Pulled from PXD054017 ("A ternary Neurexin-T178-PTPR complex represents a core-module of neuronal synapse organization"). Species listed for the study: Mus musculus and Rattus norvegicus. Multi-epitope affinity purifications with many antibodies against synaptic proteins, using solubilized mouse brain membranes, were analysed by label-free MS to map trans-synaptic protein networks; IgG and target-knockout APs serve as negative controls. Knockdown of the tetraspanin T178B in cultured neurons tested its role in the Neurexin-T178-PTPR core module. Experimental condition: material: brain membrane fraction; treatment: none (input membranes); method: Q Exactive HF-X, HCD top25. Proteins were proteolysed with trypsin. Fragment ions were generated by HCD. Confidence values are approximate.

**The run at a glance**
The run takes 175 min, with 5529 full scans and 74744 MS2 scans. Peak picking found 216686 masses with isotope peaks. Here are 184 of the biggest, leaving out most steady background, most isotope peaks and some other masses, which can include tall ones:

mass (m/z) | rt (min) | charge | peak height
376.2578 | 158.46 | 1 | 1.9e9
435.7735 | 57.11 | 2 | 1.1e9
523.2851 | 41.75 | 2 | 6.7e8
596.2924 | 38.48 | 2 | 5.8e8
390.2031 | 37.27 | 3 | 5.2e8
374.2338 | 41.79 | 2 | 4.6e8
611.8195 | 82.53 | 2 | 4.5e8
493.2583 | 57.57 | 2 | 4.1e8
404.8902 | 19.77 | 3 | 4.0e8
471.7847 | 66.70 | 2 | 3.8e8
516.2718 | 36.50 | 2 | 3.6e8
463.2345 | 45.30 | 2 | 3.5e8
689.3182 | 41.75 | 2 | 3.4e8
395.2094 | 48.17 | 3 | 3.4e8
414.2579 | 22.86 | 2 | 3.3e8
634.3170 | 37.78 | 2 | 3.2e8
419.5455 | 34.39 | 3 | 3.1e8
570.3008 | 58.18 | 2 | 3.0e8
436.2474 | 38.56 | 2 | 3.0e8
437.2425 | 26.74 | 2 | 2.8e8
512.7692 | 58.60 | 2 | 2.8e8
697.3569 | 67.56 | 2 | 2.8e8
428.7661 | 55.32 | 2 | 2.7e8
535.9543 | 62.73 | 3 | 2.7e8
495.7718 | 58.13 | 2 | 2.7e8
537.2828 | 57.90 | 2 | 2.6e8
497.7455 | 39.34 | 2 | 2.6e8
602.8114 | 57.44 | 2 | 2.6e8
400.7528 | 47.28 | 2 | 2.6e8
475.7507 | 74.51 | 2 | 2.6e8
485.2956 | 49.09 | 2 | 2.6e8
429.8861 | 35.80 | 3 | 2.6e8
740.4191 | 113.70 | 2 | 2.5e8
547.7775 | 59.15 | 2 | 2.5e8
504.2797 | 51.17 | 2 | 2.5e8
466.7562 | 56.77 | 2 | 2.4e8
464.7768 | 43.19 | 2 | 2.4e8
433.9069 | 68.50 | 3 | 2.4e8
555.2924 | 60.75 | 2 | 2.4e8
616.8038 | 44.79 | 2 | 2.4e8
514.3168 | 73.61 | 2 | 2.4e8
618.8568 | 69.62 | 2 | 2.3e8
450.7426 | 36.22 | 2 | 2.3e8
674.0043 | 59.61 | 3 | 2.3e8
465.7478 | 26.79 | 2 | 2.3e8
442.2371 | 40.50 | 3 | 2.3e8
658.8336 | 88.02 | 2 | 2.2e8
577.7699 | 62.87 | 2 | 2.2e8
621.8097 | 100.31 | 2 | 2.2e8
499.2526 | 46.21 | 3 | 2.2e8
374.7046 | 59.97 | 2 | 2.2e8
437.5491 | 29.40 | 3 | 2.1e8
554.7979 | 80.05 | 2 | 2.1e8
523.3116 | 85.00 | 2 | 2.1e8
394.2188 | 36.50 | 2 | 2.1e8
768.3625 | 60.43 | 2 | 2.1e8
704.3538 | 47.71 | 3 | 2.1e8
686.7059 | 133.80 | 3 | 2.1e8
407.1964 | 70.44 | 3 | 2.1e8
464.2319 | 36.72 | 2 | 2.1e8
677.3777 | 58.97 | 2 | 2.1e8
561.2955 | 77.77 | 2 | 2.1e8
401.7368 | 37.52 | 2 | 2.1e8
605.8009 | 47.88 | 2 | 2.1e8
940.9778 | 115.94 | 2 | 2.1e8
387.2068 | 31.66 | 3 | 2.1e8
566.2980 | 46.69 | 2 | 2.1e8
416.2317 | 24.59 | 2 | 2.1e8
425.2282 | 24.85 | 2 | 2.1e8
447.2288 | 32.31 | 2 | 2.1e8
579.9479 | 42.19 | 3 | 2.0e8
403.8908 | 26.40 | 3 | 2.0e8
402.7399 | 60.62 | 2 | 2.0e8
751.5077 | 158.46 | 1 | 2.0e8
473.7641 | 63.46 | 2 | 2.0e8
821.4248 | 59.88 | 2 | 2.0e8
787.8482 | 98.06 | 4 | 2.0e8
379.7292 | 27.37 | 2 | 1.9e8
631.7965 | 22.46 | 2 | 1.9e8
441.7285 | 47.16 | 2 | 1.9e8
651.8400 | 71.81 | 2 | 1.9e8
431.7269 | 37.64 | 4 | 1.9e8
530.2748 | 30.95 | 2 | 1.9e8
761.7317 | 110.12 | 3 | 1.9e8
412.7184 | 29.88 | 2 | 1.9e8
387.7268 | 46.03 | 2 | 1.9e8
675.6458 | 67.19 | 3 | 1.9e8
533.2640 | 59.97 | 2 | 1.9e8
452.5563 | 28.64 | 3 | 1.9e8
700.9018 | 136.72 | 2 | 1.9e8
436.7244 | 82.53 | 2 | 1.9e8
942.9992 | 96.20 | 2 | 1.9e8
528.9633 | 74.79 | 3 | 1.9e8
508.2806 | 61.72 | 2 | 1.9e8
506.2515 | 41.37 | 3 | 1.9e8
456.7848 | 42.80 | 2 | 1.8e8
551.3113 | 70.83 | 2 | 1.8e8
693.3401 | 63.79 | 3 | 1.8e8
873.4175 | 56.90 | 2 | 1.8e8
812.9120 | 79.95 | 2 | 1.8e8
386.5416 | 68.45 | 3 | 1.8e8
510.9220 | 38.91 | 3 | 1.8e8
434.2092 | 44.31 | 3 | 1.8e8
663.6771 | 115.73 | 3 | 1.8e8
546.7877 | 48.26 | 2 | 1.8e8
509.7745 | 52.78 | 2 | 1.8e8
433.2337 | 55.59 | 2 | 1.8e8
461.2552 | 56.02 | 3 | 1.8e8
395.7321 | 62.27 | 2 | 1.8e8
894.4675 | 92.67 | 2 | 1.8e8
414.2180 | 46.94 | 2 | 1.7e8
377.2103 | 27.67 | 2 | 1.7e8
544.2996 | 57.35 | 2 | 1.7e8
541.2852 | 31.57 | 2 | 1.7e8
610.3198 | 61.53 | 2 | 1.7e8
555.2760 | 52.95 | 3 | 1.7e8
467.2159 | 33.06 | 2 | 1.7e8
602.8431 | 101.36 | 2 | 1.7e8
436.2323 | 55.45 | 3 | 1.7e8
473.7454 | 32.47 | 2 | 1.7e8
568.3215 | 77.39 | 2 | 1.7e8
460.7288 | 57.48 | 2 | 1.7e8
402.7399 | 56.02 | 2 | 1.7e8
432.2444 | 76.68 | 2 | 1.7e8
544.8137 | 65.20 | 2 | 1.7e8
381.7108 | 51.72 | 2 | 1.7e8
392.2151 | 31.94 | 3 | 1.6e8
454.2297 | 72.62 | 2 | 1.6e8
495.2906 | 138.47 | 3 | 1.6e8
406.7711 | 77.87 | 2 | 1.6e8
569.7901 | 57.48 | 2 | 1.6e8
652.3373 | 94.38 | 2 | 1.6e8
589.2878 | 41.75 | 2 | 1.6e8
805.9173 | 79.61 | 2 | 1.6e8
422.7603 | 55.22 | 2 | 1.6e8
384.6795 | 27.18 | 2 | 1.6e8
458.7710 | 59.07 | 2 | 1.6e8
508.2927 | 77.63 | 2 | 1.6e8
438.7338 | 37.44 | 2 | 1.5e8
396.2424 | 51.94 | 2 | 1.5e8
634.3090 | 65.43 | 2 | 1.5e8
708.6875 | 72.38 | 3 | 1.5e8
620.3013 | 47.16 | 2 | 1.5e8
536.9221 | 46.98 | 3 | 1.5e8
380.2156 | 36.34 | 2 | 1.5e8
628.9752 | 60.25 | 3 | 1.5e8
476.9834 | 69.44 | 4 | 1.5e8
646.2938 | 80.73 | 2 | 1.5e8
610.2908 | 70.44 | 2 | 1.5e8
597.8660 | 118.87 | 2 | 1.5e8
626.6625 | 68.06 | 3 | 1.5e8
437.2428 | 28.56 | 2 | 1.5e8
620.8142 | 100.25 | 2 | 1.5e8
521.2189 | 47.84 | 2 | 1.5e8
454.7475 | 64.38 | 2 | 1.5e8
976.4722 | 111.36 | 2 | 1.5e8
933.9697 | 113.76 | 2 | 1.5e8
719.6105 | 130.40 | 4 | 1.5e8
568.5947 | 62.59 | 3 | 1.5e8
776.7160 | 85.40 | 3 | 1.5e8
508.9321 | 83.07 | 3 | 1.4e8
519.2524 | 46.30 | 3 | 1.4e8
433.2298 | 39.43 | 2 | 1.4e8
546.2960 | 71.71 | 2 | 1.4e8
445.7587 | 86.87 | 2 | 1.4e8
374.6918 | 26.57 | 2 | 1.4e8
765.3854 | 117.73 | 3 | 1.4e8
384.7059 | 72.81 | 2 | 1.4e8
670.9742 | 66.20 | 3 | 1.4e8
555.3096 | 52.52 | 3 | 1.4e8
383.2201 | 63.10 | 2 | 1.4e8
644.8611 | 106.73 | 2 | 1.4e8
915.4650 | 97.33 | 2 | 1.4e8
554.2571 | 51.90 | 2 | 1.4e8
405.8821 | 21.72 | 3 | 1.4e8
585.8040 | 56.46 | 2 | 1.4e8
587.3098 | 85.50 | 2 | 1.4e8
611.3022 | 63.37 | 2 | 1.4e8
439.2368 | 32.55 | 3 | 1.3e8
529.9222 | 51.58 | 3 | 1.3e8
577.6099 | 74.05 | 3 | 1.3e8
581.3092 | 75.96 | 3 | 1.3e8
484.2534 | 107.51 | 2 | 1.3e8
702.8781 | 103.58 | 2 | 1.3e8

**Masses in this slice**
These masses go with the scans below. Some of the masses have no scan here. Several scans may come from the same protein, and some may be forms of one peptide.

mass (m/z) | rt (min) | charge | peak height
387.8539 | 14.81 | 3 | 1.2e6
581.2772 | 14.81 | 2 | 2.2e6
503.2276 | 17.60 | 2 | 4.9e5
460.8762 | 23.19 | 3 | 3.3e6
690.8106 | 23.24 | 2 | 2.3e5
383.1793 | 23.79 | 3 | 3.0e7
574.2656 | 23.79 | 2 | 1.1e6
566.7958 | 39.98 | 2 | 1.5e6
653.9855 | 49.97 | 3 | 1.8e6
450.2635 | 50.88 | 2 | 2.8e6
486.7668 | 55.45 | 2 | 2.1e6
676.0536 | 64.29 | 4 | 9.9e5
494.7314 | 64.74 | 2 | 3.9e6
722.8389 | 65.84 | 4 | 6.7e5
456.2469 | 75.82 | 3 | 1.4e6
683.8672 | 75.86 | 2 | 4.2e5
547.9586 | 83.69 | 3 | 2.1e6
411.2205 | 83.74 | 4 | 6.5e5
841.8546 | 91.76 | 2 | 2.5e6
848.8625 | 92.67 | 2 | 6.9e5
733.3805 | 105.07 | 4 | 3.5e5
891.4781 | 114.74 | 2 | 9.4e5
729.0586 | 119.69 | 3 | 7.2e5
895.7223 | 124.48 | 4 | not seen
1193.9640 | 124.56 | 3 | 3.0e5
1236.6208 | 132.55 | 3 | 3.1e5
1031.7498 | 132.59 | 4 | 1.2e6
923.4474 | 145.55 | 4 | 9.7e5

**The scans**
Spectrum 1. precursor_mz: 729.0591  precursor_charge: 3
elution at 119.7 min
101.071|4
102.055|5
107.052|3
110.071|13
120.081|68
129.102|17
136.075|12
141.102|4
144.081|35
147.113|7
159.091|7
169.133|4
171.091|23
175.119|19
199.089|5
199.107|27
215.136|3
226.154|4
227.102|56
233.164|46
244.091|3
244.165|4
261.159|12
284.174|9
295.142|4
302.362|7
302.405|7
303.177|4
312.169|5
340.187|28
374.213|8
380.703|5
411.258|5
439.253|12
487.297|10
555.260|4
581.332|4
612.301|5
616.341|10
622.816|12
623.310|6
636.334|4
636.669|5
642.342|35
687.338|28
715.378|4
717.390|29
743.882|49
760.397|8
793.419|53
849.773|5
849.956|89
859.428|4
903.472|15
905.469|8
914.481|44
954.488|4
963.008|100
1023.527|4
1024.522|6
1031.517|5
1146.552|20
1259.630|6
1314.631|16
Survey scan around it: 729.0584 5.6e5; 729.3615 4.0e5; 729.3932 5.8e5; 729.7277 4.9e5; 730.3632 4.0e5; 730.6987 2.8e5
Plausible peptides: {"LFPELVLEQQLDRETQAR": "99%"}
Source protein: Protocadherin gamma-C5 (Pcdhgc5, Q91XW9)
Fragment matches: immonium Q 101.07 | immonium E 102.06 | immonium F 120.08 | y1 175.12 | internal PE-CO 199.11 | internal PE 227.10 | a2 233.16 | b2 261.16 | internal PEL 340.19 | y3 374.21 | y6^2+ 380.70 | internal PELV 439.25 | y10^2+ 622.82 | y10^2+ iso1 623.31 | y16^3+ 642.34 | y11^2+ 687.34 | y12^2+ 743.88 | y6 760.40 | y13^2+ 793.42 | y14^2+ 849.96 | y15-H2O^2+ 905.47 | y15^2+ 914.48 | y16-NH3^2+ 954.49 | y16^2+ 963.01

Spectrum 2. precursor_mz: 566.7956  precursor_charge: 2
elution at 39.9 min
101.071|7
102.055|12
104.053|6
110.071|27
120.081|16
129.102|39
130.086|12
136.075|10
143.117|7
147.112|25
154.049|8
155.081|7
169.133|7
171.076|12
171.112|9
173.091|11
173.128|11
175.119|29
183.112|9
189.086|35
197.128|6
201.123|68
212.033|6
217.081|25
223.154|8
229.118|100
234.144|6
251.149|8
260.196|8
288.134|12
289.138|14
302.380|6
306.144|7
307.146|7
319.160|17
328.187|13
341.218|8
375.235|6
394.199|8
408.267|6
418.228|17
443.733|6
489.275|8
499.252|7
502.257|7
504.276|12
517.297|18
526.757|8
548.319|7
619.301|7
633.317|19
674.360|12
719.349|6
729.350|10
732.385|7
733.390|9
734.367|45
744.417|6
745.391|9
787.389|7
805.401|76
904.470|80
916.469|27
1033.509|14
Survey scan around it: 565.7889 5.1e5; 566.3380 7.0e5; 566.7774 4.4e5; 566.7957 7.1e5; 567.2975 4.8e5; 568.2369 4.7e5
Plausible peptides: {"VEVATEETVR": "99%"}
Source protein: Erythrocyte membrane protein band 4.1 like 1 (Epb41l1, E9PV14)
Fragment matches: immonium E 102.06 | internal VA-CO 143.12 | internal AT-H2O 155.08 | internal VA 171.11 | internal AT 173.09 | y1 175.12 | a2 201.12 | b2 229.12 | b3 328.19 | y3 375.24 | y7-H2O^2+ 394.20 | y8-H2O^2+ 443.73 | y4 504.28 | y5 633.32 | y6 734.37 | y7-H2O 787.39 | y7 805.40 | y8 904.47 | y9 1033.51
Probably co-isolated: SEGDNIVVGDK, 2+, precursor 566.78. Ions: y1 147.11 | b2 217.08 | y3 319.16 | y4 418.23 | y5 517.30 | y7 744.42 | y9 916.47

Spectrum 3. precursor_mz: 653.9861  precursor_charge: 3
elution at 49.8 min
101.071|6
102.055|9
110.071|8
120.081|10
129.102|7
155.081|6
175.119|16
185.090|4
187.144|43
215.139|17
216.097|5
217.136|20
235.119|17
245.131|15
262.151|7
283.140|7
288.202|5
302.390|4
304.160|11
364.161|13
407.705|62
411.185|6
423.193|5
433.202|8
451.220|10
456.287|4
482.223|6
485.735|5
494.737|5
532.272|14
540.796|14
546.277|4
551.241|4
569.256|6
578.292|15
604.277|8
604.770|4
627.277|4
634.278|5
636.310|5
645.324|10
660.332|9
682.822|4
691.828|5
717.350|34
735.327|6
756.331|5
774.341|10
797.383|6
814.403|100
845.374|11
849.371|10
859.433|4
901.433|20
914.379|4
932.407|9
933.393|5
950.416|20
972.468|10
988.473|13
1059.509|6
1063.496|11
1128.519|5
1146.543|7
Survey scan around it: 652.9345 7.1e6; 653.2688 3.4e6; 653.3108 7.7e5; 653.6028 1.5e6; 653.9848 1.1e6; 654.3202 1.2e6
Plausible peptides: {"TLPHEPPSEASPGQVEER": "99%"}
Source protein: Erythrocyte membrane protein band 4.1 like 1 (Epb41l1, E9PV14)
Fragment matches: immonium Q 101.07 | immonium E 102.06 | immonium H 110.07 | internal PG 155.08 | y1 175.12 | internal PS 185.09 | a2 187.14 | b2 215.14 | internal PH 235.12 | internal PGQ 283.14 | y2 304.16 | internal PHE 364.16 | y7^2+ 407.71 | internal EPPS 411.19 | y3 433.20 | y8^2+ 451.22 | internal PPSEA 482.22 | b9-H2O^2+ 485.74 | b9^2+ 494.74 | y4 532.27 | internal PPSEAS 569.26 | b5 578.29 | y5 660.33 | y13-H2O^2+ 682.82 | y13^2+ 691.83 | y6 717.35 | y7-NH3 797.38 | y7 814.40 | b8 859.43 | y8 901.43 | y9 972.47 | b9 988.47 | b10 1059.51 | b11-H2O 1128.52 | b11 1146.54

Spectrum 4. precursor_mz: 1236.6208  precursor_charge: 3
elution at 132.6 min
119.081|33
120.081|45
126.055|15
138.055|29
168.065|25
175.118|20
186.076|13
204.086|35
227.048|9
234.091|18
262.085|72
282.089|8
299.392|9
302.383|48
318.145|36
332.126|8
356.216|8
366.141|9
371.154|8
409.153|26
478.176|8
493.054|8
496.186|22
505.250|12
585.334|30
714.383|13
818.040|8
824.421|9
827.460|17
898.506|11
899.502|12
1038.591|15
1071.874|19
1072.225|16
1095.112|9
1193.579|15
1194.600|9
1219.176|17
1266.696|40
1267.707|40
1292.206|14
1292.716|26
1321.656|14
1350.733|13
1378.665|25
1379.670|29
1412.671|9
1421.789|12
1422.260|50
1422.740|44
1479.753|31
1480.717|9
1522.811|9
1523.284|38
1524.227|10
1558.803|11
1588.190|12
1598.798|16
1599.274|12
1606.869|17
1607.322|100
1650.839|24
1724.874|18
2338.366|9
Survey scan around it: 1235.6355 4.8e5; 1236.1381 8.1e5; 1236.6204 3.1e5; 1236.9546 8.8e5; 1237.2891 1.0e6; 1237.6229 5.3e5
Plausible peptides: {"TC[Carbamidomethyl]FSPASDGSDFTFLRPLSVQQPSALALEPEALR": "90%"}
Source protein: Protocadherin gamma-C5 (Pcdhgc5, Q91XW9)
Fragment matches: immonium F 120.08 | y1 175.12 | a2 234.09 | b2 262.09 | internal PASD 371.15 | b3 409.15 | b4-H2O 478.18 | b4 496.19 | y5 585.33 | y6 714.38 | y7 827.46 | y8 898.51 | y8 iso1 899.50 | y12 1266.70 | y12 iso1 1267.71 | y23^2+ 1292.21 | y23^2+ iso1 1292.72 | y26^2+ 1421.79 | y14 1522.81 | y30^2+ 1606.87

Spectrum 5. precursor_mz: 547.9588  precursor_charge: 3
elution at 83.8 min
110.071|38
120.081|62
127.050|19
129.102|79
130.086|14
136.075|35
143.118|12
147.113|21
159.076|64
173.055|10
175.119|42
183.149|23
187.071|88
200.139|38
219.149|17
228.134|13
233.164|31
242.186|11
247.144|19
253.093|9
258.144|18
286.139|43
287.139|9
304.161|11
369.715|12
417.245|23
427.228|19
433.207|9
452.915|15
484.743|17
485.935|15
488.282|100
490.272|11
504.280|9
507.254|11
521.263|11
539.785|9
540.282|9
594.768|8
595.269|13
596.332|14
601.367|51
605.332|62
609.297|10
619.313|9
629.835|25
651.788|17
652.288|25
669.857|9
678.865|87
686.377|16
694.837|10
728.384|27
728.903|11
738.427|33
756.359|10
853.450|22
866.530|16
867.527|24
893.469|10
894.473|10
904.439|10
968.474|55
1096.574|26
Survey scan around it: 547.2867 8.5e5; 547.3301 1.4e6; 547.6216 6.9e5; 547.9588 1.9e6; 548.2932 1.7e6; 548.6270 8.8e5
Plausible peptides: {"DAVFLKDN[Deamidated]HLAIER": "99%"}
Source protein: Erythrocyte membrane protein band 4.1 like 1 (Epb41l1, E9PV14)
Fragment matches: immonium H 110.07 | immonium F 120.08 | a2 159.08 | y1 175.12 | b2 187.07 | internal VF-CO 219.15 | internal LK 242.19 | internal VF 247.14 | internal N[Deamidated]H 253.09 | a3 258.14 | b3 286.14 | b3 iso1 287.14 | y2 304.16 | y6^2+ 369.72 | y3 417.25 | y7^2+ 427.23 | b4 433.21 | y11^3+ 452.92 | y8^2+ 484.74 | y12^3+ 485.94 | y4 488.28 | internal FLKD 504.28 | y9-H2O^2+ 539.79 | y9-NH3^2+ 540.28 | y10-H2O^2+ 596.33 | y5 601.37 | y10^2+ 605.33 | b12^2+ 669.86 | y11^2+ 678.87 | y6 738.43 | y7 853.45 | b8 904.44 | y8 968.47 | y9 1096.57

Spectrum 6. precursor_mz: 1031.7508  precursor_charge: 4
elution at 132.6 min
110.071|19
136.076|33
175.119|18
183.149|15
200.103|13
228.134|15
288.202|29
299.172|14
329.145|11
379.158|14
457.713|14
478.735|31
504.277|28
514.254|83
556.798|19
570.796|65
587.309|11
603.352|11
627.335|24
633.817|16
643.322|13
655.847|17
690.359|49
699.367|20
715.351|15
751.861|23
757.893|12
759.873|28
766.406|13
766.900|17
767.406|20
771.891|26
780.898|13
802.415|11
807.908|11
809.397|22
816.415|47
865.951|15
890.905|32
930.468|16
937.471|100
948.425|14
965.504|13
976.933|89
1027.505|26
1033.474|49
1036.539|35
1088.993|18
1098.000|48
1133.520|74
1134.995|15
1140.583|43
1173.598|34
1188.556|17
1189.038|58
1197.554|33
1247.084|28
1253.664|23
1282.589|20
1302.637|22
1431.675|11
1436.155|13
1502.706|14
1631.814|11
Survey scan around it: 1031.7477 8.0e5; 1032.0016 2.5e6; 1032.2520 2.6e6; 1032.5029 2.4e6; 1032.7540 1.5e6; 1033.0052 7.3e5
Plausible peptides: {"LPC[Propionamide]SFVTHALLGSYAVQAELGDYDAEEHVGNYVSELR": "65%", "other": "35%"}
Source protein: Erythrocyte membrane protein band 4.1 like 1 (Epb41l1, E9PV14), if the peptide is right
Fragment matches: immonium H 110.07 | immonium Y 136.08 | y1 175.12 | a2 183.15 | internal QA 200.10 | internal VQ 228.13 | y2 288.20 | internal AVQ 299.17 | internal QAE 329.15 | internal GSYA 379.16 | b8^2+ 478.74 | y4 504.28 | b9^2+ 514.25 | b10^2+ 570.80 | y10^2+ 587.31 | y5 603.35 | b11^2+ 627.34 | y11-NH3^2+ 643.32 | b12^2+ 655.85 | b13-H2O^2+ 690.36 | b13^2+ 699.37 | y13^2+ 751.86 | y6 766.41 | b14-H2O^2+ 771.89 | b14^2+ 780.90 | b15^2+ 816.42 | b16^2+ 865.95 | y15^2+ 890.91 | y8 937.47 | y16^2+ 948.43 | b18^2+ 965.50 | y17^2+ 976.93 | b9 1027.51 | y18^2+ 1033.47 | y9 1036.54 | y19-H2O^2+ 1088.99 | y19^2+ 1098.00 | y20^2+ 1133.52 | b10 1140.58 | y10 1173.60 | y21-H2O^2+ 1188.56 | y21-NH3^2+ 1189.04 | y21^2+ 1197.55 | y22^2+ 1247.08 | b11 1253.66 | y23^2+ 1282.59 | y11 1302.64 | y12 1431.68 | y26^2+ 1436.16 | y13 1502.71 | b15 1631.81

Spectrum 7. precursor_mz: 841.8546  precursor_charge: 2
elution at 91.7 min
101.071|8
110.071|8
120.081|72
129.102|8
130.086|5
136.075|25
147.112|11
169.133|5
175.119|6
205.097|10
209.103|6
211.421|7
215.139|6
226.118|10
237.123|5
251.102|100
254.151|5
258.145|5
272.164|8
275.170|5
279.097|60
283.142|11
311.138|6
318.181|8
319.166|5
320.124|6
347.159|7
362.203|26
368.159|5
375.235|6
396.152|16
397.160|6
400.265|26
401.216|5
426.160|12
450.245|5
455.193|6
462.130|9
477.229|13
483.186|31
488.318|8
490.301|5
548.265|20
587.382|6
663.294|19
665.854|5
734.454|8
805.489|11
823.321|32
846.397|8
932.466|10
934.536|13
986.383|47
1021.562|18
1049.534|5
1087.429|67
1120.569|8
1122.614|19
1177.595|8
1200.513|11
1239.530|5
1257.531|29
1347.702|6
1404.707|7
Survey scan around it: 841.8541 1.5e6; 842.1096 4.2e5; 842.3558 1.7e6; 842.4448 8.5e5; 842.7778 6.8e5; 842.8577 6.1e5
Plausible peptides: {"DYFGLTYC[Carbamidomethyl]DADSQK": "99%"}
Source protein: Erythrocyte membrane protein band 4.1 like 1 (Epb41l1, E9PV14)
Fragment matches: immonium Q 101.07 | immonium F 120.08 | y1-H2O 129.10 | y1-NH3 130.09 | immonium Y 136.08 | y1 147.11 | internal FG 205.10 | internal LT 215.14 | a2 251.10 | internal GLT-H2O 254.15 | y2-NH3 258.15 | internal GLT 272.16 | y2 275.17 | b2 279.10 | internal YF-CO 283.14 | internal YF 311.14 | internal FGL 318.18 | y3 362.20 | internal YFG 368.16 | b3 426.16 | a4 455.19 | internal C[Carbamidomethyl]DAD 462.13 | y4 477.23 | b4 483.19 | y5 548.27 | y6 663.29 | y7 823.32 | y8 986.38 | y9 1087.43 | y10 1200.51 | y11-H2O 1239.53 | y11 1257.53
Probably co-isolated: AHLQGPTGTSVAGPQTSEAFVITVR, 3+, precursor 842.11. Ions: y1 175.12 | b2 209.10 | y3 375.24 | b4 450.25 | y4 488.32 | y5 587.38 | y6 734.45 | y7 805.49 | y8 934.54 | y9 1021.56 | b11 1049.53 | b12 1120.57 | y10 1122.61 | b13 1177.60

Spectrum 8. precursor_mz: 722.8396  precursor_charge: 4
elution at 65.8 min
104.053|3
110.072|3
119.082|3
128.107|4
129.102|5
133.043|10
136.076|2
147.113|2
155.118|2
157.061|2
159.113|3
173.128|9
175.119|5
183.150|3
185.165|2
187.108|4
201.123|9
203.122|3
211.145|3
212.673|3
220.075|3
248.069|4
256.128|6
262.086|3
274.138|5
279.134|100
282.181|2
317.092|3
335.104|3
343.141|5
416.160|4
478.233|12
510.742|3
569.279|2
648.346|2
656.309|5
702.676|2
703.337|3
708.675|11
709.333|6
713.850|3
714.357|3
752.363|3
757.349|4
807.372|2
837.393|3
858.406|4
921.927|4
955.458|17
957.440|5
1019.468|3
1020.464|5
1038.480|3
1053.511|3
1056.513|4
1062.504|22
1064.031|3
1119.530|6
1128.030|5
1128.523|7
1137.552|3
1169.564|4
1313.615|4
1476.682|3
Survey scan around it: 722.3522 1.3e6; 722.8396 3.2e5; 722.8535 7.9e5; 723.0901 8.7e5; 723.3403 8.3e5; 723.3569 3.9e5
Plausible peptides: {"VTC[Carbamidomethyl]SSVMPLATQHYGEATPTTSHQER": "99%"}
Source protein: Erythrocyte membrane protein band 4.1 like 1 (Epb41l1, E9PV14)
Fragment matches: immonium M 104.05 | immonium H 110.07 | immonium C(cam) 133.04 | immonium Y 136.08 | internal SV-CO 159.11 | a2 173.13 | y1 175.12 | internal PL-CO 183.15 | internal SV 187.11 | b2 201.12 | internal PL 211.15 | internal C[Carbamidomethyl]S-CO 220.08 | internal C[Carbamidomethyl]S 248.07 | internal SSV-H2O 256.13 | internal TC[Carbamidomethyl] 262.09 | internal SSV 274.14 | internal PLA 282.18 | internal C[Carbamidomethyl]SS-H2O 317.09 | internal C[Carbamidomethyl]SS 335.10 | b3-H2O 343.14 | y8^2+ 478.23 | y4 569.28 | internal PLATQH 648.35 | y5 656.31 | y19^3+ 708.68 | y20^3+ 752.36 | y6 757.35 | y14^2+ 807.37 | y7 858.41 | y16^2+ 921.93 | y8 955.46 | y17^2+ 957.44 | y19-H2O^2+ 1053.51 | y9 1056.51 | y19^2+ 1062.50 | y20-NH3^2+ 1119.53 | y20^2+ 1128.03 | y20^2+ iso1 1128.52 | y12 1313.62 | y13 1476.68

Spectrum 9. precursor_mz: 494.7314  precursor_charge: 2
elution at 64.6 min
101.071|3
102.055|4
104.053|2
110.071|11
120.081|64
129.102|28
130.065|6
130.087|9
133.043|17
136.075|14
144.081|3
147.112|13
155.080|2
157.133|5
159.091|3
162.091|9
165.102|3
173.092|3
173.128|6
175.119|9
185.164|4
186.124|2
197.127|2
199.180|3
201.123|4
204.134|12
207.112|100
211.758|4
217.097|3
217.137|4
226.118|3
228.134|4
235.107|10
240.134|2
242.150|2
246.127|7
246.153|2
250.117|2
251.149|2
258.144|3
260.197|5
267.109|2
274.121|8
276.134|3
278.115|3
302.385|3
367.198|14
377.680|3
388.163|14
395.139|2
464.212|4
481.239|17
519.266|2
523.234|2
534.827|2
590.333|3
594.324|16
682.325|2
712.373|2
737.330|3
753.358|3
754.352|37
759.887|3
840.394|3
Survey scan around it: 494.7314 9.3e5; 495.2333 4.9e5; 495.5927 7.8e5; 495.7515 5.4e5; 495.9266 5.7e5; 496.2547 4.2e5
Plausible peptides: {"SFC[Carbamidomethyl]LNYGK": "99%"}
Source protein: Erythrocyte membrane protein band 4.1 like 1 (Epb41l1, E9PV14)
Fragment matches: immonium F 120.08 | y1-H2O 129.10 | y1-NH3 130.09 | immonium C(cam) 133.04 | immonium Y 136.08 | y1 147.11 | y2-H2O 186.12 | y2 204.13 | a2 207.11 | b2-H2O 217.10 | internal LN 228.13 | b2 235.11 | internal C[Carbamidomethyl]L-CO 246.13 | internal NY-CO 250.12 | internal C[Carbamidomethyl]L 274.12 | internal NY 278.12 | y3 367.20 | y6^2+ 377.68 | internal C[Carbamidomethyl]LN 388.16 | b3 395.14 | y4-NH3 464.21 | y4 481.24 | y5 594.32 | y6-NH3 737.33 | y6 754.35

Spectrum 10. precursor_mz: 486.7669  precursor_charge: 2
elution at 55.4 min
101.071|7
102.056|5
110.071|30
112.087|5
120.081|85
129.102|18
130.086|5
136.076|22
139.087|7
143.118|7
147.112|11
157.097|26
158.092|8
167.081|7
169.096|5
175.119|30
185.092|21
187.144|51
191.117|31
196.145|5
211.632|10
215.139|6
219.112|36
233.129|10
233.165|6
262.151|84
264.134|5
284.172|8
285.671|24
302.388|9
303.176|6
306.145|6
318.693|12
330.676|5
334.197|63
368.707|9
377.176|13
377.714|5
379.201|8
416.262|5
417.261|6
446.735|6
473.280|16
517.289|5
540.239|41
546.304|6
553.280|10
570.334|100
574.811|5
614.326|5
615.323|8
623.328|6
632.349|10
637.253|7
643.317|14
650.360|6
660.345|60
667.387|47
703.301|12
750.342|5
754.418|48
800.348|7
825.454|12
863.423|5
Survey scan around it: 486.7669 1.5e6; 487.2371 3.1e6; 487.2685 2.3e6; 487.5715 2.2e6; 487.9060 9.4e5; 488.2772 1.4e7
Plausible peptides: {"FASPPGLQR": "99%"}
Source protein: Erythrocyte membrane protein band 4.1 like 1 (Epb41l1, E9PV14)
Fragment matches: immonium Q 101.07 | immonium R-NH3 112.09 | immonium F 120.08 | internal SP-CO 157.10 | y1-NH3 158.09 | internal SP-H2O 167.08 | y1 175.12 | internal SP 185.09 | a2 191.12 | b2 219.11 | y5^2+ 285.67 | y2 303.18 | b3 306.15 | y6^2+ 334.20 | y7-H2O^2+ 368.71 | y7^2+ 377.71 | y3 416.26 | y4 473.28 | y5 570.33 | y6-NH3 650.36 | y6 667.39 | y7 754.42 | y8 825.45

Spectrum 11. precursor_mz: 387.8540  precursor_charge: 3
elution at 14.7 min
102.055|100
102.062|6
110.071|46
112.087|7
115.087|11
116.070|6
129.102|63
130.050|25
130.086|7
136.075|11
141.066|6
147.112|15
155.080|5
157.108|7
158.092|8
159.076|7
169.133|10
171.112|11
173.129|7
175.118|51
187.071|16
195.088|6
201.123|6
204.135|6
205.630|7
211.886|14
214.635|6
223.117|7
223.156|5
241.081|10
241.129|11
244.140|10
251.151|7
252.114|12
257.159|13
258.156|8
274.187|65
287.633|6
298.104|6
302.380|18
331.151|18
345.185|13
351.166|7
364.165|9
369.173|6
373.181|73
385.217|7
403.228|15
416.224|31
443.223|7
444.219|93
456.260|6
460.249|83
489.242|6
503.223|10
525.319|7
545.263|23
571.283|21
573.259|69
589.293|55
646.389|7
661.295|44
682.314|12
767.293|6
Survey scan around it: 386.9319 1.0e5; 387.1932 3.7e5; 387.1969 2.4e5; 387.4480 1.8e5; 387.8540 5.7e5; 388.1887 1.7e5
Plausible peptides: {"RSEAEEGEVR": "99%"}
Source protein: Erythrocyte membrane protein band 4.1 like 1 (Epb41l1, E9PV14)
Fragment matches: immonium E 102.06 | immonium R-NH3 112.09 | y1-H2O 157.11 | y1-NH3 158.09 | internal EG-CO 159.08 | y1 175.12 | internal EG 187.07 | b2 244.14 | y2-NH3 257.16 | y2 274.19 | a3 345.19 | b3 373.18 | y3-H2O 385.22 | y3 403.23 | a4 416.22 | y4-NH3 443.22 | b4 444.22 | y4 460.25 | y9^2+ 503.22 | a5 545.26 | y5-H2O 571.28 | b5 573.26 | y5 589.29

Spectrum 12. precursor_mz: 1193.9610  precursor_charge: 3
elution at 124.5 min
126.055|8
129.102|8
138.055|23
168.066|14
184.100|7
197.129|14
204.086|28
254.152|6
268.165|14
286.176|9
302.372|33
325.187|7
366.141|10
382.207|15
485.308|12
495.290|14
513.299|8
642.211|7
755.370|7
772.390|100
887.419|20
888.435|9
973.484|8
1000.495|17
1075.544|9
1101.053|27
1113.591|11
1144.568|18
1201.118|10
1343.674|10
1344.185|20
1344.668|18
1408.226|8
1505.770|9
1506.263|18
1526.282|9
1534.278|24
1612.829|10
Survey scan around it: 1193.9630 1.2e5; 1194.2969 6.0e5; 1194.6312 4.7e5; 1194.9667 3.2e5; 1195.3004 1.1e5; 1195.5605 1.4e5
Plausible peptides: {"LTAAGVGPVQGEVLSPASDKGGLQSFLLDPAQTEAR": "90%"}
Source protein: Erythrocyte membrane protein band 4.1 like 1 (Epb41l1, E9PV14)
Fragment matches: b2-H2O 197.13 | internal VGP 254.15 | b3-H2O 268.17 | b3 286.18 | internal PVQ 325.19 | internal GPVQ 382.21 | a6 485.31 | b6-H2O 495.29 | b6 513.30 | y7-NH3 755.37 | y7 772.39 | y8 887.42 | y8 iso1 888.44 | y18^2+ 973.48 | y9 1000.50 | y21^2+ 1101.05 | y10 1113.59 | y22^2+ 1144.57 | y23^2+ 1201.12 | y26^2+ 1343.67 | y26^2+ iso1 1344.19 | y26^2+ iso2 1344.67 | y29^2+ 1505.77 | y29^2+ iso1 1506.26 | y30^2+ 1534.28

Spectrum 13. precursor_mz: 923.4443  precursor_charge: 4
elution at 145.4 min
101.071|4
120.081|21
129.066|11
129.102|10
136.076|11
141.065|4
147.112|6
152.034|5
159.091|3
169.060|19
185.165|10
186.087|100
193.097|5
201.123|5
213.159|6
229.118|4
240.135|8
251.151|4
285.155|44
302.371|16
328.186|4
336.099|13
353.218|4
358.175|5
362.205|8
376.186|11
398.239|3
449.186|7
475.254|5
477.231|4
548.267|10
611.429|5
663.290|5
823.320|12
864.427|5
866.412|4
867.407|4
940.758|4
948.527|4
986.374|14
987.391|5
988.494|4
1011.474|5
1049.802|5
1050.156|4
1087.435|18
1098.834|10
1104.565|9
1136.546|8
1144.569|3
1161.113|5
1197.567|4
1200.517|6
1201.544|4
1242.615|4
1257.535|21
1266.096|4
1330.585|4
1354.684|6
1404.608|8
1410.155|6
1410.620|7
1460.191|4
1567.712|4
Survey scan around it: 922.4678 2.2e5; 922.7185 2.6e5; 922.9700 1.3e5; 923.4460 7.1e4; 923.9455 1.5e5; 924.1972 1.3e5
Against scan 7, this peptide measures about 2008.05 Da heavier. The peaks in common include that scan's y4, y5, y6, y7, y8, y9, y10 and y11.
Plausible peptides: {"GQVLFDLVC[Carbamidomethyl]EHLNLLEKDYFGLTYC[Carbamidomethyl]DADSQK": "99%"}
Source protein: Erythrocyte membrane protein band 4.1 like 1 (Epb41l1, E9PV14)
Fragment matches: immonium Q 101.07 | immonium F 120.08 | y1-H2O 129.10 | immonium Y 136.08 | y1 147.11 | b2-NH3 169.06 | internal VL-CO 185.17 | b2 186.09 | internal DL-CO 201.12 | internal VL 213.16 | internal DL 229.12 | internal HL 251.15 | b3 285.16 | internal DLV 328.19 | y3 362.21 | internal LFD 376.19 | b4 398.24 | internal VLFD 475.25 | y4 477.23 | y5 548.27 | y6 663.29 | y7 823.32 | y8 986.37 | y8 iso1 987.39 | y9 1087.44 | y10 1200.52 | y11 1257.54 | y12 1404.61

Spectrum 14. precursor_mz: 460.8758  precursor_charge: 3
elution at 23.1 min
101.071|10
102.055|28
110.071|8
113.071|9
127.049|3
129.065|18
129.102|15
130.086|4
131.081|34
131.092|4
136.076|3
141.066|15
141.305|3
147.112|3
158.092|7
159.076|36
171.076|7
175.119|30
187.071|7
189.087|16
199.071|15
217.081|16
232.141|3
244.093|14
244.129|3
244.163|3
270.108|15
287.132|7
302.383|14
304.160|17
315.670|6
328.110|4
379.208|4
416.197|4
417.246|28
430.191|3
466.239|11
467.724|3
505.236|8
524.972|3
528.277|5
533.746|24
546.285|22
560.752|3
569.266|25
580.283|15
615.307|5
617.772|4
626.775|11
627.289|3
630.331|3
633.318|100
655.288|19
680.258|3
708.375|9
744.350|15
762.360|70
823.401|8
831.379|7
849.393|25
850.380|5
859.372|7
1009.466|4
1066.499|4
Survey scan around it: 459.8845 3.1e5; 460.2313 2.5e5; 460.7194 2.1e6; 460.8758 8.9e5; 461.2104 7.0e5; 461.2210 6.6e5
Plausible peptides: {"AGDAGGEDKNSFGR": "99%"}
Source protein: Erythrocyte membrane protein band 4.1 like 1 (Epb41l1, E9PV14)
Fragment matches: a2 101.07 | immonium E 102.06 | b2 129.07 | y1-NH3 158.09 | y1 175.12 | y2 232.14 | b3 244.09 | y3 379.21 | internal GEDK 430.19 | y4 466.24 | y8-H2O^2+ 467.72 | y9^2+ 505.24 | y10^2+ 533.75 | y11-NH3^2+ 560.75 | y11^2+ 569.27 | y5 580.28 | y12-H2O^2+ 617.77 | y12^2+ 626.78 | y13^2+ 655.29 | y6 708.38 | y7 823.40 | y9 1009.47 | y10 1066.50

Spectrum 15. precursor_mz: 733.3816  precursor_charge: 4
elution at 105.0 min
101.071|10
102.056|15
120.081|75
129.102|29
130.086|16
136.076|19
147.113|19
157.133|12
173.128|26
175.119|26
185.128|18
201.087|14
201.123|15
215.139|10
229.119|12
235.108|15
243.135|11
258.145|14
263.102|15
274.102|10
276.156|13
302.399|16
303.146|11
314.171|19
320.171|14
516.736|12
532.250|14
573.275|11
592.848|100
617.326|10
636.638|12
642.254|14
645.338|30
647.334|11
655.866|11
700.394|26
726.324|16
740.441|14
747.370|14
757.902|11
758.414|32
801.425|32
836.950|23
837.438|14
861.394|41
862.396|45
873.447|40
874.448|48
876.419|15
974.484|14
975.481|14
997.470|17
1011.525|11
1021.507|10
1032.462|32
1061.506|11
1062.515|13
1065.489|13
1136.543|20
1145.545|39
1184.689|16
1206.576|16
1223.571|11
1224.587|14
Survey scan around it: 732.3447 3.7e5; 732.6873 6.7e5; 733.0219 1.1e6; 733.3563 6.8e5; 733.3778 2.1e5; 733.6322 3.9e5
Plausible peptides: {"EATSHYTIELLASDAGSPPLHTHLTLR": "90%"}
Source protein: Protocadherin gamma-C5 (Pcdhgc5, Q91XW9)
Fragment matches: a1 102.06 | immonium Y 136.08 | y1 175.12 | b2 201.09 | internal ASD 274.10 | b9^2+ 516.74 | b10^2+ 573.28 | y10^2+ 592.85 | y12-H2O^2+ 655.87 | y13^2+ 700.39 | y6 740.44 | y14^2+ 757.90 | y15^2+ 801.43 | y16^2+ 836.95 | y16^2+ iso1 837.44 | b9 1032.46 | b10 1145.55 | y10 1184.69
Probably co-isolated: YRPDLIDFDSLDEQNVEK, 3+, precursor 732.69. Ions: y1 147.11 | y2 276.16 | b2 320.17 | b4 532.25 | y5 617.33 | b5 645.34 | b6 758.41 | y7 861.39 | b7 873.45 | y8 974.48 | y9 1061.51

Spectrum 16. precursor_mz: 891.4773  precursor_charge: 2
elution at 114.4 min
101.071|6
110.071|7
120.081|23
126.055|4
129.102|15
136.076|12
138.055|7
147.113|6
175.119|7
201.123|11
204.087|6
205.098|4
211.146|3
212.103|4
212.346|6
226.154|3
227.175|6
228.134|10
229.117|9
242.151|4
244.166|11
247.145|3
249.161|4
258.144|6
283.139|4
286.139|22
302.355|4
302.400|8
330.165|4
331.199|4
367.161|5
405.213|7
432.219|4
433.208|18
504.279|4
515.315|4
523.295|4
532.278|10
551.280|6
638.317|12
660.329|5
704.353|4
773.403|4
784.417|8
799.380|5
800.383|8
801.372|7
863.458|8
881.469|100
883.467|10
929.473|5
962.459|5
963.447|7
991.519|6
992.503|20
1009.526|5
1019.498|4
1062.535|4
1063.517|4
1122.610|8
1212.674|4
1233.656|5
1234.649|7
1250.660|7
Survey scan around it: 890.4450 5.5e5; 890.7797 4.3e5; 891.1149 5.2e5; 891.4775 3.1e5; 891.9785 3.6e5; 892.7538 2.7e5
Plausible peptides: {"DLGFVQLQPPGDLASPK": "99%"}
Source protein: Erythrocyte membrane protein band 4.1 like 1 (Epb41l1, E9PV14)
Fragment matches: immonium Q 101.07 | immonium F 120.08 | y1-H2O 129.10 | y1 147.11 | a2 201.12 | internal GF 205.10 | y2-H2O 226.15 | internal VQ 228.13 | b2 229.12 | internal QL 242.15 | y2 244.17 | internal FV 247.15 | a3 258.14 | b3 286.14 | y3 331.20 | internal PPGD 367.16 | a4 405.21 | internal GFVQ 432.22 | b4 433.21 | a5 504.28 | y5 515.32 | b5 532.28 | internal PPGDLA 551.28 | b6 660.33 | b7 773.40 | y8 784.42 | y9-H2O 863.46 | y9 881.47 | b8-H2O 883.47 | y10-H2O 991.52 | y10-NH3 992.50 | y10 1009.53 | y11 1122.61 | y12-NH3 1233.66 | y12-NH3 iso1 1234.65 | y12 1250.66

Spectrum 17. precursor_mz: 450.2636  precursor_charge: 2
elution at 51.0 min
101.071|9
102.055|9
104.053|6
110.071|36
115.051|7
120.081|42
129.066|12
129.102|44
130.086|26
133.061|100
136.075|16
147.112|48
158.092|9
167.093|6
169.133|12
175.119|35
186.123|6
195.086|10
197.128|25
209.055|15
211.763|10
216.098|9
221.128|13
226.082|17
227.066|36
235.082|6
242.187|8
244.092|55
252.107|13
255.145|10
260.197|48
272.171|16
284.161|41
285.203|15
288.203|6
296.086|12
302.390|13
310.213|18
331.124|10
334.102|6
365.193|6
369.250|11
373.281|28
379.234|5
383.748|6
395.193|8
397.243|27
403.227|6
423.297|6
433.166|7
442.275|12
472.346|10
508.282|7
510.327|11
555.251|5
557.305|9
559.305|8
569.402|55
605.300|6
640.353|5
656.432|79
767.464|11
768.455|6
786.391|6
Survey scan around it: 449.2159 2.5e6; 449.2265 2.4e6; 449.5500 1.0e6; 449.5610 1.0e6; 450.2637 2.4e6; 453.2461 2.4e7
Plausible peptides: {"DQSPVILK": "99%"}
Source protein: Erythrocyte membrane protein band 4.1 like 1 (Epb41l1, E9PV14)
Fragment matches: immonium Q 101.07 | y1-H2O 129.10 | y1-NH3 130.09 | y1 147.11 | a2 216.10 | b2-H2O 226.08 | b2-NH3 227.07 | y2-H2O 242.19 | b2 244.09 | y2 260.20 | internal SPV 284.16 | y5^2+ 285.20 | internal PVI 310.21 | b3 331.12 | y3 373.28 | y7-H2O^2+ 383.75 | internal SPVI 397.24 | internal PVIL 423.30 | y4 472.35 | y5 569.40 | y6 656.43 | y7-NH3 767.46 | y7-NH3 iso1 768.46

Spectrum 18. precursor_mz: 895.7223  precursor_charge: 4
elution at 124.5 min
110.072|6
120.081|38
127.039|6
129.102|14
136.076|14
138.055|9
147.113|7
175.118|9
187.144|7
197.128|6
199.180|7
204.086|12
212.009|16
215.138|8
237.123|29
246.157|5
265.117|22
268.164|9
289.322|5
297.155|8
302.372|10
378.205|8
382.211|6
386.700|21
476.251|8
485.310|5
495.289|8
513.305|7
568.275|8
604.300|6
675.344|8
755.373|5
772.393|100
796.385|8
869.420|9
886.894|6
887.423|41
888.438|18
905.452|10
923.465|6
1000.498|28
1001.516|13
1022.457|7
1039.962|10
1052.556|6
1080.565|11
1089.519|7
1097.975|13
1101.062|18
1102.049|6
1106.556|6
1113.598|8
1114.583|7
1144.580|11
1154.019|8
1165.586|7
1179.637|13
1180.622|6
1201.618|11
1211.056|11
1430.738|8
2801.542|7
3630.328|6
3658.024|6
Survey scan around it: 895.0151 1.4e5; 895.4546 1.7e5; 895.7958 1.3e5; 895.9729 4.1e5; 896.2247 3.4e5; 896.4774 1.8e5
The same neutral mass as scan 12, in a different charge state and at about the same time. Shared peaks include that scan's b6, y7, y8, y9, y10, y21^2+ and y22^2+.
Plausible peptides: {"LTAAGVGPVQGEVLSPASDKGGLQSFLLDPAQTEAR": "90%"}
Source protein: Erythrocyte membrane protein band 4.1 like 1 (Epb41l1, E9PV14)
Fragment matches: immonium F 120.08 | y1 175.12 | a2 187.14 | b2-H2O 197.13 | b2 215.14 | y2 246.16 | b3-H2O 268.16 | internal PAQ 297.16 | internal GPVQ 382.21 | y7^2+ 386.70 | y4 476.25 | a6 485.31 | b6-H2O 495.29 | b6 513.31 | y5 604.30 | y6 675.34 | y7-NH3 755.37 | y7 772.39 | y8-H2O 869.42 | y8 887.42 | y8 iso1 888.44 | y9 1000.50 | y9 iso1 1001.52 | y20^2+ 1052.56 | b12 1080.57 | y21^2+ 1101.06 | y10 1113.60 | y10 iso1 1114.58 | y22^2+ 1144.58 | b13 1179.64 | b13 iso1 1180.62

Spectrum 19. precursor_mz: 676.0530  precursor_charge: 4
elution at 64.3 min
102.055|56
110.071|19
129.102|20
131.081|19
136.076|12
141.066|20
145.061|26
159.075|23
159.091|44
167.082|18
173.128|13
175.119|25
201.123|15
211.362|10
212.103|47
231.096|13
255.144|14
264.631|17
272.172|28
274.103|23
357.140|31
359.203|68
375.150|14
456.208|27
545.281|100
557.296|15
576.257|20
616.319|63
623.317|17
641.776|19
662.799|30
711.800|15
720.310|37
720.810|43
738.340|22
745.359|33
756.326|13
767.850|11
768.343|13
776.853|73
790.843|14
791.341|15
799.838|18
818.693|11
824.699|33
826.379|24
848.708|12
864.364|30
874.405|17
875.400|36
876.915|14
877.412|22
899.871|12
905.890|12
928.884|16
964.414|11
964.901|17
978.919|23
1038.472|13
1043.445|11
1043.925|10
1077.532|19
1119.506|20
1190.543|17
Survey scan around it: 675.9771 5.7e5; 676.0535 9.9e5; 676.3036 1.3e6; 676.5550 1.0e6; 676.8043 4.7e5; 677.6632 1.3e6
Plausible peptides: {"ASAPGSSQNKDEAHMASSAEEAWSPR": "99%"}
Source protein: Erythrocyte membrane protein band 4.1 like 1 (Epb41l1, E9PV14)
Fragment matches: immonium E 102.06 | immonium H 110.07 | a2 131.08 | b2-H2O 141.07 | internal GS 145.06 | b2 159.08 | immonium W 159.09 | y1 175.12 | b3-H2O 212.10 | y2-NH3 255.14 | y4-NH3^2+ 264.63 | y2 272.17 | y3 359.20 | internal SSAE 375.15 | y4 545.28 | y5 616.32 | y6 745.36 | b15^2+ 756.33 | y23^3+ 824.70 | y7 874.41 | b19-NH3^2+ 905.89 | b20^2+ 978.92 | y10 1119.51 | y11 1190.54

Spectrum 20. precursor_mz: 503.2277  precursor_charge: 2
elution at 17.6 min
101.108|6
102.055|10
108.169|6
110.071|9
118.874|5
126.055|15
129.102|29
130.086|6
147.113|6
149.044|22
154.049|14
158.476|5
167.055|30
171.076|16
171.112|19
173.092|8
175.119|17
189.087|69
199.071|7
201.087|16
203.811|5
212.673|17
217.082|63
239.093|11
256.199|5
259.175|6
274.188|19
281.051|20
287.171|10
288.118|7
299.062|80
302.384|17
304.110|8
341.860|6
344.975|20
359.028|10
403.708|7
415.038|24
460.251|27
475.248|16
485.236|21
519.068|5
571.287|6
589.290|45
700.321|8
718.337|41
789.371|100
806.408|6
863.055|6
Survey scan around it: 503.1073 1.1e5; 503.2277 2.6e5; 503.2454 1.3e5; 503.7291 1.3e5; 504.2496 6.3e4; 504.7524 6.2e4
Relative to scan 11, the neutral mass is about 156.10 Da lighter. Recurring here: that scan's y1, y2, y4 and y5. Shifted by that mass: scan 11's b3 to 217.08 (b2 here), b4 to 288.12 (b3 here).
Plausible peptides: {"SEAEEGEVR": "99%"}
Source protein: Erythrocyte membrane protein band 4.1 like 1 (Epb41l1, E9PV14)
Fragment matches: immonium E 102.06 | internal EA-CO 173.09 | y1 175.12 | a2 189.09 | b2-H2O 199.07 | internal EA 201.09 | b2 217.08 | y2 274.19 | b3 288.12 | y4 460.25 | y5-H2O 571.29 | y5 589.29 | y6-H2O 700.32 | y6 718.34 | y7 789.37

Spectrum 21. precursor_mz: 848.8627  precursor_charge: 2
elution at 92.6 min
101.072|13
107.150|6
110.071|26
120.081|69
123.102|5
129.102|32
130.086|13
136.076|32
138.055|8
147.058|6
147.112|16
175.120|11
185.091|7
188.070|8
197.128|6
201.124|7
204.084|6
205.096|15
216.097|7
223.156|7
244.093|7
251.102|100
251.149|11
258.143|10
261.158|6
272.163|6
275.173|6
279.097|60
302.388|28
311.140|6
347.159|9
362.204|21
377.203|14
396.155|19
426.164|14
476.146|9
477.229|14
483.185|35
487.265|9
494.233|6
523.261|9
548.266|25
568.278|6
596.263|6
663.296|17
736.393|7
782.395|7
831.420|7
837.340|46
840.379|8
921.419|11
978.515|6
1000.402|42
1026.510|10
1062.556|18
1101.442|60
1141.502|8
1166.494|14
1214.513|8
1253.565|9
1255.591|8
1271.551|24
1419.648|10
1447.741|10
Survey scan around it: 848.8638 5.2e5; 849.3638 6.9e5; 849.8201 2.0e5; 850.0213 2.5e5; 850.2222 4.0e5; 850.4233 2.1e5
Compared with scan 7, the neutral mass is about 14.02 Da heavier. Shared peaks include scan 7's b3, b4, y1, y2, y3, y4, y5 and y6. Shifted by that mass: scan 7's y7 to 837.34, y8 to 1000.40, y9 to 1101.44, y11 to 1271.55.
Plausible peptides: {"DYFGLTYC[Propionamide]DADSQK": "90%"}
Source protein: Erythrocyte membrane protein band 4.1 like 1 (Epb41l1, E9PV14)
Fragment matches: immonium Q 101.07 | immonium F 120.08 | y1-H2O 129.10 | y1-NH3 130.09 | immonium Y 136.08 | y1 147.11 | internal FG 205.10 | internal SQ 216.10 | a2 251.10 | y2-NH3 258.14 | internal GLT 272.16 | y2 275.17 | b2 279.10 | internal YF 311.14 | y3 362.20 | b3 426.16 | internal C[Propionamide]DAD 476.15 | y4 477.23 | b4 483.19 | y5 548.27 | a5 568.28 | b5 596.26 | y6 663.30 | y7 837.34 | y8 1000.40 | y9 1101.44 | y11 1271.55

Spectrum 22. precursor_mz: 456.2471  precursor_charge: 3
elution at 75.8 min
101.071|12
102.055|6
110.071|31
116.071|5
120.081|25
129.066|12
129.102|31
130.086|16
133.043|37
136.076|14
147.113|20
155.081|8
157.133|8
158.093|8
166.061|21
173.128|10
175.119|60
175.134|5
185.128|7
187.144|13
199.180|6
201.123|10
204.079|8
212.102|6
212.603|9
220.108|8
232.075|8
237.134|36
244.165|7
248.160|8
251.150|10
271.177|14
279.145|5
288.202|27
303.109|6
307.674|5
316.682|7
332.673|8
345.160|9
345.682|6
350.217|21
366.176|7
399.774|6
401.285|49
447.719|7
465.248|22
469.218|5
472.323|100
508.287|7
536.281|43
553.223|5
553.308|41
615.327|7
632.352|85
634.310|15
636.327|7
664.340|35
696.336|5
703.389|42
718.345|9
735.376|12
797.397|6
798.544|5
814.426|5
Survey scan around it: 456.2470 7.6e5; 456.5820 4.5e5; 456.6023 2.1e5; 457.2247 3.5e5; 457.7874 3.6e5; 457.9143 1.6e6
Plausible peptides: {"VHLDAQAC[Carbamidomethyl]ALLR": "99%"}
Source protein: Erythrocyte membrane protein band 4.1 like 1 (Epb41l1, E9PV14)
Fragment matches: immonium Q 101.07 | immonium H 110.07 | immonium C(cam) 133.04 | internal AL-CO 157.13 | y1-NH3 158.09 | y1 175.12 | internal AL 185.13 | internal AC[Carbamidomethyl]-CO 204.08 | internal AC[Carbamidomethyl] 232.08 | b2 237.13 | internal HL 251.15 | y2-NH3 271.18 | y2 288.20 | internal AC[Carbamidomethyl]A 303.11 | y5^2+ 316.68 | b6^2+ 332.67 | internal C[Carbamidomethyl]AL 345.16 | b3 350.22 | internal HLD 366.18 | y3 401.29 | b4 465.25 | y4 472.32 | a5 508.29 | b5 536.28 | y5-NH3 615.33 | y5 632.35 | b6 664.34 | y6 703.39 | b7-NH3 718.35 | b7 735.38 | y7-NH3 814.43

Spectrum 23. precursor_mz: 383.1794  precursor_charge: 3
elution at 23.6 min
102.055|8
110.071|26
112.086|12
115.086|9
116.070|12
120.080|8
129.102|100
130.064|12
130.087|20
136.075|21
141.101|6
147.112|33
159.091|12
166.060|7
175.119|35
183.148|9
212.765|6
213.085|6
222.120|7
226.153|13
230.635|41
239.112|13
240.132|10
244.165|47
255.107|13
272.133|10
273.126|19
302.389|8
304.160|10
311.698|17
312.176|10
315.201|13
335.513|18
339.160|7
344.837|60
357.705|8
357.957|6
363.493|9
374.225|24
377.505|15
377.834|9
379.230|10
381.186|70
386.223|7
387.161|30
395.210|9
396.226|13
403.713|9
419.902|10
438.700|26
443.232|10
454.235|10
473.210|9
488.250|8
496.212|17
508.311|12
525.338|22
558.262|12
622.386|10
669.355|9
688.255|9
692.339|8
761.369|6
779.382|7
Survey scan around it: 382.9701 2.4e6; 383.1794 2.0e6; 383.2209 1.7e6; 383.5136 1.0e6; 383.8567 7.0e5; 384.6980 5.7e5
Plausible peptides: {"DRDWDRER": "99%"}
Source protein: Erythrocyte membrane protein band 4.1 like 1 (Epb41l1, E9PV14)
Fragment matches: immonium E 102.06 | immonium R-NH3 112.09 | immonium W 159.09 | y1 175.12 | y3-NH3^2+ 222.12 | y3^2+ 230.64 | b2-NH3 255.11 | b2 272.13 | y2 304.16 | y7^3+ 344.84 | precursor-NH3^3+ 377.51 | precursor-NH3^3+ iso1 377.83 | y5^2+ 381.19 | b3 387.16 | y6^2+ 438.70 | y3-NH3 443.23 | y4-NH3 558.26 | y5 761.37

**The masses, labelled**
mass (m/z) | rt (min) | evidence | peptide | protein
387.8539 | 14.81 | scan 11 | RSEAEEGEVR | Epb41l1
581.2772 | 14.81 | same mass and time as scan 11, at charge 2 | RSEAEEGEVR | Epb41l1
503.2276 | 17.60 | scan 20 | SEAEEGEVR | Epb41l1
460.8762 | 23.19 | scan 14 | AGDAGGEDKNSFGR | Epb41l1
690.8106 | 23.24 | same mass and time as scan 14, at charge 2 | AGDAGGEDKNSFGR | Epb41l1
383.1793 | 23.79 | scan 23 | DRDWDRER | Epb41l1
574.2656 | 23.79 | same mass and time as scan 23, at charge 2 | DRDWDRER | Epb41l1
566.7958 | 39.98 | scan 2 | VEVATEETVR | Epb41l1
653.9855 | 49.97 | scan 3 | TLPHEPPSEASPGQVEER | Epb41l1
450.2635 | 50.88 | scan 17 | DQSPVILK | Epb41l1
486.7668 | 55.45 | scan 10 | FASPPGLQR | Epb41l1
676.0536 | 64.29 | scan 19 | ASAPGSSQNKDEAHMASSAEEAWSPR | Epb41l1
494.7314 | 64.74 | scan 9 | SFC[Carbamidomethyl]LNYGK | Epb41l1
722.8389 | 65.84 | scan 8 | VTC[Carbamidomethyl]SSVMPLATQHYGEATPTTSHQER | Epb41l1
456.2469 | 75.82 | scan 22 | VHLDAQAC[Carbamidomethyl]ALLR | Epb41l1
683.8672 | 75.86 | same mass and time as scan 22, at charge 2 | VHLDAQAC[Carbamidomethyl]ALLR | Epb41l1
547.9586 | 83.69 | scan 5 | DAVFLKDN[Deamidated]HLAIER | Epb41l1
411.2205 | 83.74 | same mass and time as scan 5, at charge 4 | DAVFLKDN[Deamidated]HLAIER | Epb41l1
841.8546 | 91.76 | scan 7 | DYFGLTYC[Carbamidomethyl]DADSQK | Epb41l1
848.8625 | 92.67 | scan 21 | DYFGLTYC[Propionamide]DADSQK | Epb41l1
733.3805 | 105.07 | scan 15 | EATSHYTIELLASDAGSPPLHTHLTLR | Pcdhgc5
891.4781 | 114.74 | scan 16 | DLGFVQLQPPGDLASPK | Epb41l1
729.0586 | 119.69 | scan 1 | LFPELVLEQQLDRETQAR | Pcdhgc5
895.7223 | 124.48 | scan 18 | LTAAGVGPVQGEVLSPASDKGGLQSFLLDPAQTEAR | Epb41l1
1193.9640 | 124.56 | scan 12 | LTAAGVGPVQGEVLSPASDKGGLQSFLLDPAQTEAR | Epb41l1
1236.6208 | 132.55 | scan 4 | TC[Carbamidomethyl]FSPASDGSDFTFLRPLSVQQPSALALEPEALR | Pcdhgc5
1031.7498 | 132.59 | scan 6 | LPC[Propionamide]SFVTHALLGSYAVQAELGDYDAEEHVGNYVSELR (uncertain) | Epb41l1, if the peptide is right
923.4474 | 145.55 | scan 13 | GQVLFDLVC[Carbamidomethyl]EHLNLLEKDYFGLTYC[Carbamidomethyl]DADSQK | Epb41l1

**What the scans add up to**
- Scans 1, 4 and 15: 3 peptides of Protocadherin gamma-C5 (Pcdhgc5, Q91XW9). These scans cover residues 190-207, 415-441 and 776-809 of its 944 residues.
- Scans 2, 3, 5, 7, 8, 9, 10, 11, 12, 13, 14, 16, 17, 18, 19, 20, 21, 22 and 23: 17 peptides of Erythrocyte membrane protein band 4.1 like 1 (Epb41l1, E9PV14). These scans cover residues 119-149, 464-473, 528-535, 611-620, 699-734, 749-756, 804-829, 920-931, 1008-1015, 1110-1127, 1132-1174, 1199-1212, 1226-1234 and 1267-1280 of its 1556 residues. Scan 6 may belong here too.